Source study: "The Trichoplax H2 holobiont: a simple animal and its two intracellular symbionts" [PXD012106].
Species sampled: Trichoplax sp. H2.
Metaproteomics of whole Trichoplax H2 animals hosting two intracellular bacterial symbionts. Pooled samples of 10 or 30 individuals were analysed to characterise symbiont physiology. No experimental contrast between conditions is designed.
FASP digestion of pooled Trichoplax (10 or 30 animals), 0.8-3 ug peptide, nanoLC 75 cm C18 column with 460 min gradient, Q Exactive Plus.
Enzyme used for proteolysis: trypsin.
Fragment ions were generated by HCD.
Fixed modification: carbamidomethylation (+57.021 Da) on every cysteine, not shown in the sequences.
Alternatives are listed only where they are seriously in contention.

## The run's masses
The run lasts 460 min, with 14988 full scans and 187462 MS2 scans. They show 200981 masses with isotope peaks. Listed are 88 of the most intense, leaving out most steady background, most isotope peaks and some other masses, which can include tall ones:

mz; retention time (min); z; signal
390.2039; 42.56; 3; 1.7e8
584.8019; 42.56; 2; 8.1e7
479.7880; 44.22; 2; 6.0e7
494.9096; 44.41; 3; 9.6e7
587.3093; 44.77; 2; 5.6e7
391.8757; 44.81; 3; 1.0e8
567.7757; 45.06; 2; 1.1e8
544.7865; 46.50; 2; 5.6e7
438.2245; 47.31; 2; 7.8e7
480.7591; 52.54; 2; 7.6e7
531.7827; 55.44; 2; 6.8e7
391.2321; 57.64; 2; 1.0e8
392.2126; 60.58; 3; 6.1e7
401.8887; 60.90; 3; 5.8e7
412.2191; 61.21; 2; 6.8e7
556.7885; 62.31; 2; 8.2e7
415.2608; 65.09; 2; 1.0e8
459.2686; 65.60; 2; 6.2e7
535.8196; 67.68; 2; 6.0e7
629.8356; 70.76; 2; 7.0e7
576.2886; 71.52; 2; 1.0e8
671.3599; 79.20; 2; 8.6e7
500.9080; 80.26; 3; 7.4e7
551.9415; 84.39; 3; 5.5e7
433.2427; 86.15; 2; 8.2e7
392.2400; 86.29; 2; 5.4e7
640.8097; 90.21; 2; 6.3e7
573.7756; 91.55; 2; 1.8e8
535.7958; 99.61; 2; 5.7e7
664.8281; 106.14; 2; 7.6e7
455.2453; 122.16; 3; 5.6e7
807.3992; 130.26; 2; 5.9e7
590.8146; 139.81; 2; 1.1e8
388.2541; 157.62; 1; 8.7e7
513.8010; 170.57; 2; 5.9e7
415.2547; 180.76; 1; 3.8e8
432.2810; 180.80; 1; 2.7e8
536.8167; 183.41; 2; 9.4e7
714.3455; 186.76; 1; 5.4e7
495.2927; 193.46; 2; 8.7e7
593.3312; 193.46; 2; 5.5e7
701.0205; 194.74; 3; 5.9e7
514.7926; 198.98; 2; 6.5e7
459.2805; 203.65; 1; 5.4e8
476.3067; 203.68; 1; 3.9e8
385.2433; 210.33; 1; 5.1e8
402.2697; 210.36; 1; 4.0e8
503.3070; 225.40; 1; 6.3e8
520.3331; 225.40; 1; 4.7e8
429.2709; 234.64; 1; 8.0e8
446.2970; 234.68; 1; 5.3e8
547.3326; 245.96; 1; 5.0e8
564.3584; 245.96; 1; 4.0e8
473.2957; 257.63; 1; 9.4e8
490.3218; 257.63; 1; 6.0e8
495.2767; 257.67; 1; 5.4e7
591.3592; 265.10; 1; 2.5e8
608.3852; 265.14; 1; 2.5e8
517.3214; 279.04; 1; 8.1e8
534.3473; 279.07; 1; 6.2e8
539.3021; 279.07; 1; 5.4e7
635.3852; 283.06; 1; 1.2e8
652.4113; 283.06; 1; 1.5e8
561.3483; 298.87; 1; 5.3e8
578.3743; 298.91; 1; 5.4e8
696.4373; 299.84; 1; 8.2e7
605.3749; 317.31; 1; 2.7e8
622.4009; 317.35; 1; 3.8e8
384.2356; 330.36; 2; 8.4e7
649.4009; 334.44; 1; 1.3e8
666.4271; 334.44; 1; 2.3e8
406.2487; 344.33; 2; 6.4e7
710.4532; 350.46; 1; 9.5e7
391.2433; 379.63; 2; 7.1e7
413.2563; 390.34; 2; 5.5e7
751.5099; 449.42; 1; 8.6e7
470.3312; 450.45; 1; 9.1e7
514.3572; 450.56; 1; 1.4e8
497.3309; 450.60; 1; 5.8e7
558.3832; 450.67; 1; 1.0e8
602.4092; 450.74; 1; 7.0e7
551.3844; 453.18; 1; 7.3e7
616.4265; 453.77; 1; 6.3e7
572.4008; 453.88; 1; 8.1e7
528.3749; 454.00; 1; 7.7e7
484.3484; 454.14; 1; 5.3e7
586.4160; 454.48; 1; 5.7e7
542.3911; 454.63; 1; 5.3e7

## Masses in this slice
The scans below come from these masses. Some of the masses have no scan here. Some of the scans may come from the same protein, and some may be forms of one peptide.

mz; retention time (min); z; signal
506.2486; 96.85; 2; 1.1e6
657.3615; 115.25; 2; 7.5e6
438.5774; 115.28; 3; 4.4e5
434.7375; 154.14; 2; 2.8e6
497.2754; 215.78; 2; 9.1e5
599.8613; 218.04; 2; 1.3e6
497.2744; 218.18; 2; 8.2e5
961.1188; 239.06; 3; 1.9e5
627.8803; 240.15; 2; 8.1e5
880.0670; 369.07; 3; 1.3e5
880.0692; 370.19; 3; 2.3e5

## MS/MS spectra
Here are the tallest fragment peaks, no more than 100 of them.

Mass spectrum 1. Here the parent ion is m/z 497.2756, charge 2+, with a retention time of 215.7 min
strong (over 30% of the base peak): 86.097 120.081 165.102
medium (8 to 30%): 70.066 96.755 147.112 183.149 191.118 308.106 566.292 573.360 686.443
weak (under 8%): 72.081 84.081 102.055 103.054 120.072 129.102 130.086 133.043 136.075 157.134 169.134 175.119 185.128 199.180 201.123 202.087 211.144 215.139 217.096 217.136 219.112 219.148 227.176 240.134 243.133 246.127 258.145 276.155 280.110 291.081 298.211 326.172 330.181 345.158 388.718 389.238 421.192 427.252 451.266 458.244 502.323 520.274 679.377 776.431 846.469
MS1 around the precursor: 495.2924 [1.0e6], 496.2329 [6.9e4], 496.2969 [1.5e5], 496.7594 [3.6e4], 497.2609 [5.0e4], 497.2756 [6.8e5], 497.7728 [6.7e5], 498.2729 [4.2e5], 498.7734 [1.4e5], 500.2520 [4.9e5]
Identified fragments: y1 147.112 | y2 276.155 | y3 389.238 | y4 502.323 | y5 573.360 | y6 686.443 | y7 846.469 | b2 308.106 | b3 421.192 | y1-H2O 129.102 | y1-NH3 130.086 | y2-H2O 258.145 | a2 280.110 | int(IA-CO) 157.134 | int(IA) 185.128 | int(LL-CO) 199.180 | int(LE-CO) 215.139 | int(LL) 227.176 | int(LE) 243.133 | int(IAL) 298.211 | int(CIA) 345.158 | int(ALLE) 427.252 | int(CIAL) 458.244 | imm. K-NH3 84.081 | imm. L/I 86.097 | imm. E 102.055 | imm. F 120.081 | imm. C(cam) 133.043
Peptide call: FCIALLEK, very strong, 99%
Protein: 15-hydroxyprostaglandin dehydrogenase [NAD(+)] (TRIADDRAFT_55815, B3RVX9, Trichoplax adhaerens)
Probable co-eluting peptide: AFPIDLYR [z=2] - y1 175.119 | b2 219.112 | y3 451.266 | y4 566.292 | y5 679.377 | y6 776.431

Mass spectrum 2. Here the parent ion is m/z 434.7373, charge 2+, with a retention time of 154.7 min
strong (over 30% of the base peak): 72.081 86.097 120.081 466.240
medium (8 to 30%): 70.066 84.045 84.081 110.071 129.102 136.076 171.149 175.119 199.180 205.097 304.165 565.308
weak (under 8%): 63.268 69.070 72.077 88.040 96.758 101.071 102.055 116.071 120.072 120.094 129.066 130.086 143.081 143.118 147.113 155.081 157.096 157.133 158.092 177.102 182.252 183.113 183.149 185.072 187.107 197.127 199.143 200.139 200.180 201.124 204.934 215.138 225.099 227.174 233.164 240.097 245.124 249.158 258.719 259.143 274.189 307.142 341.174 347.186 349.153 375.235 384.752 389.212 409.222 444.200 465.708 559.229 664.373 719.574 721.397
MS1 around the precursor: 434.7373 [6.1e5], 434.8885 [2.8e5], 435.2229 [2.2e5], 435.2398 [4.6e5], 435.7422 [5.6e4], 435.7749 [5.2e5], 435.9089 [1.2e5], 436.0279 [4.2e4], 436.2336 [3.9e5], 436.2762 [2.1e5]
Identified fragments: y1 175.119 | y3 409.222 | y4 466.240 | y5 565.308 | y6 664.373 | y7 721.397 | b2 205.097 | b3 304.165 | y1-NH3 158.092 | y2-NH3 245.124 | a2 177.102 | int(GV-CO) 129.102 | int(GV) 157.096 | int(VV-CO) 171.149 | int(VV) 199.143 | imm. V 72.081 | imm. F 120.081
Peptide call: FGVVGFSR, very strong, 99%
Protein: 15-hydroxyprostaglandin dehydrogenase [NAD(+)] (TRIADDRAFT_55815, B3RVX9, Trichoplax adhaerens)

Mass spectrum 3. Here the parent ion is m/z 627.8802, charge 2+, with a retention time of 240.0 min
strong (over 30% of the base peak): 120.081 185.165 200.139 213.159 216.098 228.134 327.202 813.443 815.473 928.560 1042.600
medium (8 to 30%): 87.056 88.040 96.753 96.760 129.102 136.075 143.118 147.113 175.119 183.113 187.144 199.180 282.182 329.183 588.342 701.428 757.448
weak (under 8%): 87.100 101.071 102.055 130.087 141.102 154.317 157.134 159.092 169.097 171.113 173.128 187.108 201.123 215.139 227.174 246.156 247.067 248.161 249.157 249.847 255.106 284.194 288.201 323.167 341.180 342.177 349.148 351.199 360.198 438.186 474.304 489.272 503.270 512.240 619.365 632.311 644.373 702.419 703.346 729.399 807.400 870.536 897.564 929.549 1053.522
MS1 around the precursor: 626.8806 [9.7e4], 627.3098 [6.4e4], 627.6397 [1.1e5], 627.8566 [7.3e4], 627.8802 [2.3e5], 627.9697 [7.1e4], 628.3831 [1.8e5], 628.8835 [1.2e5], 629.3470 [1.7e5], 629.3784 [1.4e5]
Identified fragments: y1 175.119 | y2 288.201 | y4 474.304 | y5 588.342 | y6 701.428 | y7 815.473 | y8 928.560 | y9 1042.600 | b2 213.159 | b3 327.202 | a2 185.165 | p-NH3++ 619.365 | int(SV-H2O) 169.097 | int(SV) 187.108 | int(LN-CO) 200.139 | int(LN) 228.134 | int(NIN) 342.177 | imm. N 87.056
Peptide call: VLNINLNSVIR, very strong, 99%
Protein: 15-hydroxyprostaglandin dehydrogenase [NAD(+)] (TRIADDRAFT_55815, B3RVX9, Trichoplax adhaerens)

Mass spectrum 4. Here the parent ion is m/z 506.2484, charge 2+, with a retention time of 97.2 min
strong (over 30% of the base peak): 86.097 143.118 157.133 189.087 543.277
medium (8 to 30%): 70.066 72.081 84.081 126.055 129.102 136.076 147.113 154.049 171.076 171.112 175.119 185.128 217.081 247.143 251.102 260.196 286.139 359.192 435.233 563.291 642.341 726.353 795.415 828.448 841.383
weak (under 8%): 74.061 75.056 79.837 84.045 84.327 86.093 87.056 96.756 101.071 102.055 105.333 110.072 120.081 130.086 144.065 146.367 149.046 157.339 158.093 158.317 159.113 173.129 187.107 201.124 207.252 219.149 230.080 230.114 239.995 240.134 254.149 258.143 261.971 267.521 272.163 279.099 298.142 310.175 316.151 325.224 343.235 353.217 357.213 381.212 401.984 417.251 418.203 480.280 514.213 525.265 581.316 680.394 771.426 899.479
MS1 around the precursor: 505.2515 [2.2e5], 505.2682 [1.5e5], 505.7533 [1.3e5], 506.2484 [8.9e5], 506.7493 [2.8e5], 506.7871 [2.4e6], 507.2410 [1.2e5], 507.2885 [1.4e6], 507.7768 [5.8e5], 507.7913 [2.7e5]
Identified fragments: y1 175.119 | y3 435.233 | y4 563.291 | y5 726.353 | y6 841.383 | b2 171.112 | b3 286.139 | y1-NH3 158.093 | y3-NH3 418.203 | a2 143.118 | a3 258.143 | imm. P 70.066 | imm. Q-NH3 84.045 | imm. L/I 86.097 | imm. Q 101.071 | imm. Y 136.076
Peptide call: GIDYQPYR, very strong, 99%
Protein: 15-hydroxyprostaglandin dehydrogenase [NAD(+)] (TRIADDRAFT_55815, B3RVX9, Trichoplax adhaerens)
Probable co-eluting peptide: IASVVPSPDK [z=2] - y1 147.113 | b2 185.128 | y3 359.192 | y5 543.277 | y6 642.341 | y8 828.448 | y9 899.479

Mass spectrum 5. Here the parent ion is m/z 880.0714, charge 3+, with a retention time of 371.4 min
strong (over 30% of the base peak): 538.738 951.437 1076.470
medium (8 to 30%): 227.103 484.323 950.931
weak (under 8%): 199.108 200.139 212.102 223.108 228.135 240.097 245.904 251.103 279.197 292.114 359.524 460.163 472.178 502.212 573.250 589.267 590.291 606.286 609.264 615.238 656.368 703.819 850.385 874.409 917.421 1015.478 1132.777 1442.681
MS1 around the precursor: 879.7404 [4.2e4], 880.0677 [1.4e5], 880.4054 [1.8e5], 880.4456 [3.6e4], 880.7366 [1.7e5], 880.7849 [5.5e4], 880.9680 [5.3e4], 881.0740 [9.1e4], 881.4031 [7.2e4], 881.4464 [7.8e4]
Identified fragments: y4 590.291 | y8 1076.470 | y8++ 538.738 | b6 606.286 | y3-NH3++ 223.108 | y16-NH3++ 950.931 | int(PE-CO) 199.108 | int(PE) 227.103 | int(AGV) 228.135 | int(CNNA) 460.163 | int(PEMEQ) 615.238 | y16-NH3++ isotope 951.437
Peptide call: STFGNVDILCNNAGVPEMEQWEK, weak, 60%
Protein: 15-hydroxyprostaglandin dehydrogenase [NAD(+)] (TRIADDRAFT_55815, B3RVX9, Trichoplax adhaerens), if the peptide is right

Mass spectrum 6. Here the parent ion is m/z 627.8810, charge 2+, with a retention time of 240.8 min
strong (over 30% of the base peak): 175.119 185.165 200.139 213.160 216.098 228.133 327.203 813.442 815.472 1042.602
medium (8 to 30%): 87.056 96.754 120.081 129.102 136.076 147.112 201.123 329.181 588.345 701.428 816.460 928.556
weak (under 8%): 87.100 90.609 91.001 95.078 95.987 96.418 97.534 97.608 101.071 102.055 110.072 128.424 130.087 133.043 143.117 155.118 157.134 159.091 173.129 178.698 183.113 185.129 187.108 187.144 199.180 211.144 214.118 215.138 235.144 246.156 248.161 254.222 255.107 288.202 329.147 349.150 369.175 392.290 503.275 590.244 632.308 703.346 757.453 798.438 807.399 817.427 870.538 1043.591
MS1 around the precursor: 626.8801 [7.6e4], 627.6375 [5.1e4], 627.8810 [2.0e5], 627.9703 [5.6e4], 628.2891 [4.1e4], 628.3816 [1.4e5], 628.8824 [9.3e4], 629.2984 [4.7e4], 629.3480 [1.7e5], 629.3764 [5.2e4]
Same precursor as scan 3. Recurring here: that scan's b3, y1, y2, y5, y6, y7, y8 and y9.
Identified fragments: y1 175.119 | y2 288.202 | y5 588.345 | y6 701.428 | y7 815.472 | y8 928.556 | y9 1042.602 | b2 213.160 | b3 327.203 | a2 185.165 | int(SV) 187.108 | int(LN-CO) 200.139 | int(LN) 228.133 | imm. N 87.056
Peptide call: VLNINLNSVIR, very strong, 99%
Protein: 15-hydroxyprostaglandin dehydrogenase [NAD(+)] (TRIADDRAFT_55815, B3RVX9, Trichoplax adhaerens)

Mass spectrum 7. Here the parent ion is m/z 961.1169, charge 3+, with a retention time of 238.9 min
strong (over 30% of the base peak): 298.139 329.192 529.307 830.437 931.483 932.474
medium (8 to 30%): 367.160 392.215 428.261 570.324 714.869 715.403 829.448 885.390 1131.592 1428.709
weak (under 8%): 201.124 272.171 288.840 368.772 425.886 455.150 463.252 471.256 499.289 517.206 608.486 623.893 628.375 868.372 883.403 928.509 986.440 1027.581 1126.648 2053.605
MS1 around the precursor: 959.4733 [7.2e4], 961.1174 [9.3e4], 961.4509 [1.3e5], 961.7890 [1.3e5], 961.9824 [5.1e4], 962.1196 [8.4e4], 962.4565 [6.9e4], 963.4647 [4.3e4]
Identified fragments: nothing assigned
Peptide call: no confident match

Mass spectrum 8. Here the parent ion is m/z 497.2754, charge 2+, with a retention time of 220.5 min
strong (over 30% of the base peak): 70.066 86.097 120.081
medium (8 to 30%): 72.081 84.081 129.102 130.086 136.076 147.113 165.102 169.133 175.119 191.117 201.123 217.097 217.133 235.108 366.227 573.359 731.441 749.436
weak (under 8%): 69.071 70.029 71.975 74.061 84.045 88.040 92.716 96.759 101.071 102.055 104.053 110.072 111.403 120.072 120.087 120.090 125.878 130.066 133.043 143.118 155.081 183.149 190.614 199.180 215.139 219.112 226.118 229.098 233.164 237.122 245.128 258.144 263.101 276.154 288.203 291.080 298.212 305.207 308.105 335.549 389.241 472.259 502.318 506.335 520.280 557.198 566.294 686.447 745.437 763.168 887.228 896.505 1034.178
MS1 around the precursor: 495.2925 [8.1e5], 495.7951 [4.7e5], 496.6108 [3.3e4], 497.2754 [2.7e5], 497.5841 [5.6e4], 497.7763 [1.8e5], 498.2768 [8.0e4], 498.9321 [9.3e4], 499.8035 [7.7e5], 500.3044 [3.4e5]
Same precursor as scan 1, but 5 min later. The peaks in common include scan 1's b2, y1, y2, y3, y4, y5 and y6.
Identified fragments: y1 147.113 | y2 276.154 | y3 389.241 | y4 502.318 | y5 573.359 | y6 686.447 | b2 308.105 | y1-H2O 129.102 | y1-NH3 130.086 | y2-H2O 258.144 | int(IAL) 298.212 | imm. E-H2O 84.045 | imm. K-NH3 84.081 | imm. L/I 86.097 | imm. E 102.055 | imm. F 120.081 | imm. C(cam) 133.043
Peptide call: FCIALLEK, very strong, 99%
Protein: 15-hydroxyprostaglandin dehydrogenase [NAD(+)] (TRIADDRAFT_55815, B3RVX9, Trichoplax adhaerens)

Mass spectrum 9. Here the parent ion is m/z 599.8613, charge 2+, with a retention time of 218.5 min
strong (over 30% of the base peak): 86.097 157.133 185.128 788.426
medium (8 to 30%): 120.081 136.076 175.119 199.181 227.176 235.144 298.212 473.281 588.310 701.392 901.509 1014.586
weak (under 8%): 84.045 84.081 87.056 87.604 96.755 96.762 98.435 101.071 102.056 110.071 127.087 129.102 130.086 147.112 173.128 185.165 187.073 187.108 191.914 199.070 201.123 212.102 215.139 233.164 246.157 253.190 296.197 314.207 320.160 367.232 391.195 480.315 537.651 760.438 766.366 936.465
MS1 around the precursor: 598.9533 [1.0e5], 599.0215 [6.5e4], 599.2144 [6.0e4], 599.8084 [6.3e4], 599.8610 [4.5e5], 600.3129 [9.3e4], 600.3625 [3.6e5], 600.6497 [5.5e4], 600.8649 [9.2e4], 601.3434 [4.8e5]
Identified fragments: y1 175.119 | y2 246.157 | y4 473.281 | y5 588.310 | y6 701.392 | y7 788.426 | y8 901.509 | y9 1014.586 | b2 185.128 | b3 298.212 | b5-H2O 480.315 | a2 157.133 | int(IS-CO) 173.128 | int(II-CO) 199.181 | int(IS) 201.123 | int(II) 227.176 | int(IIS-H2O) 296.197 | int(IIS) 314.207 | imm. Q-NH3 84.045 | imm. L/I 86.097 | imm. Q 101.071
Peptide call: AIIISIDQVAR, very strong, 99%
Protein: 15-hydroxyprostaglandin dehydrogenase [NAD(+)] (TRIADDRAFT_55815, B3RVX9, Trichoplax adhaerens)

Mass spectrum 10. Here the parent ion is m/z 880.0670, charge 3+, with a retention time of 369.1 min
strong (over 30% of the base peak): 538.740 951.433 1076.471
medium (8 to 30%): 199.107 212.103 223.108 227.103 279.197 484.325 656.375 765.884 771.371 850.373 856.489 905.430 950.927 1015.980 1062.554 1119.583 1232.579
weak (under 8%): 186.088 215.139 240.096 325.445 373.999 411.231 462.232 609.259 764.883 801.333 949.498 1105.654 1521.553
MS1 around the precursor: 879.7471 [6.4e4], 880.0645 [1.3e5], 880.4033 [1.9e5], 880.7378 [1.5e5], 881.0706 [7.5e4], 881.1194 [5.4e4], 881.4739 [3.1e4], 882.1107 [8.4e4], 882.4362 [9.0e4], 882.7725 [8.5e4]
Identified fragments: y3 462.232 | y6 850.373 | y8 1076.471 | y8++ 538.740 | y10 1232.579 | y3-NH3++ 223.108 | y16-NH3++ 950.927
Peptide call: STFGNVDILCNNAGVPEMEQWEK, weak, 60%
Protein: 15-hydroxyprostaglandin dehydrogenase [NAD(+)] (TRIADDRAFT_55815, B3RVX9, Trichoplax adhaerens), if the peptide is right

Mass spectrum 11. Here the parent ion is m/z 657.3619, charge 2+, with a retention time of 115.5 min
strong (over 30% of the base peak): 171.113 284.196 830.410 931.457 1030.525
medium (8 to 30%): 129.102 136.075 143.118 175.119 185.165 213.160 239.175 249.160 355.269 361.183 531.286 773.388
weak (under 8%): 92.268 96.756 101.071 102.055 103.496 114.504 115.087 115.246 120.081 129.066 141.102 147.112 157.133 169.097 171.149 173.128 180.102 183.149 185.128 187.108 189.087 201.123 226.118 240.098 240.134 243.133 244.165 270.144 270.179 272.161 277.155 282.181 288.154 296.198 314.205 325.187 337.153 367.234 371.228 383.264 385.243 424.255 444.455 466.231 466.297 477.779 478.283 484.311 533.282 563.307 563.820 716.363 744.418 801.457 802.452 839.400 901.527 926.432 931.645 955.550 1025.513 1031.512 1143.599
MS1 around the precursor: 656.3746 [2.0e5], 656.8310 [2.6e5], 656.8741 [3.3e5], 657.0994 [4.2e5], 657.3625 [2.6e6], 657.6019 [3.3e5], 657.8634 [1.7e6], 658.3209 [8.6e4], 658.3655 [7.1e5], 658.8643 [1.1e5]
Identified fragments: y1 175.119 | y3 361.183 | y5 531.286 | y7 716.363 | y8 773.388 | y9 830.410 | y10 931.457 | y10++ 466.231 | y11 1030.525 | y12 1143.599 | b2 171.113 | b3 284.196 | b4 383.264 | b5 484.311 | y12-H2O++ 563.307 | b5-H2O 466.297 | a2 143.118 | a4 355.269 | int(AI-CO) 157.133 | int(VT-CO) 173.128 | int(AI) 185.128 | int(IV-CO) 185.165 | int(VT) 201.123 | int(IV) 213.160 | int(IVT-H2O) 296.198 | int(IVT) 314.205 | int(IVTG) 371.228 | int(AIVT) 385.243 | imm. Q 101.071 | imm. E 102.055
Peptide call: VAIVTGGGQGIGER, very strong, 99%
Protein: 15-hydroxyprostaglandin dehydrogenase [NAD(+)] (TRIADDRAFT_55815, B3RVX9, Trichoplax adhaerens)

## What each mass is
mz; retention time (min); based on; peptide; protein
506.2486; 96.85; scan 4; GIDYQPYR; 15-hydroxyprostaglandin dehydrogenase [NAD(+)] (B3RVX9)
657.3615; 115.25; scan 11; VAIVTGGGQGIGER; 15-hydroxyprostaglandin dehydrogenase [NAD(+)] (B3RVX9)
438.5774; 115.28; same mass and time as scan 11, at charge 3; VAIVTGGGQGIGER; 15-hydroxyprostaglandin dehydrogenase [NAD(+)] (B3RVX9)
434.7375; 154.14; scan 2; FGVVGFSR; 15-hydroxyprostaglandin dehydrogenase [NAD(+)] (B3RVX9)
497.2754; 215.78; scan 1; FCIALLEK; 15-hydroxyprostaglandin dehydrogenase [NAD(+)] (B3RVX9)
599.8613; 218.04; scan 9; AIIISIDQVAR; 15-hydroxyprostaglandin dehydrogenase [NAD(+)] (B3RVX9)
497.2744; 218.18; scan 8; FCIALLEK; 15-hydroxyprostaglandin dehydrogenase [NAD(+)] (B3RVX9)
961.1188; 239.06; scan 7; not assigned; -
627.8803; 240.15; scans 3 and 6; VLNINLNSVIR; 15-hydroxyprostaglandin dehydrogenase [NAD(+)] (B3RVX9)
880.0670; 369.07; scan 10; STFGNVDILCNNAGVPEMEQWEK (uncertain); 15-hydroxyprostaglandin dehydrogenase [NAD(+)] (B3RVX9), if the peptide is right
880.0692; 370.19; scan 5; STFGNVDILCNNAGVPEMEQWEK (uncertain); 15-hydroxyprostaglandin dehydrogenase [NAD(+)] (B3RVX9), if the peptide is right

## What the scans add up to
- Scans 1, 2, 3, 4, 6, 8, 9 and 11: 6 peptides of 15-hydroxyprostaglandin dehydrogenase [NAD(+)] (TRIADDRAFT_55815, B3RVX9, Trichoplax adhaerens). These scans cover residues 32-53, 112-122, 165-172, 219-229 and 252-259 of its 263 residues. Scans 5 and 10 may belong here too.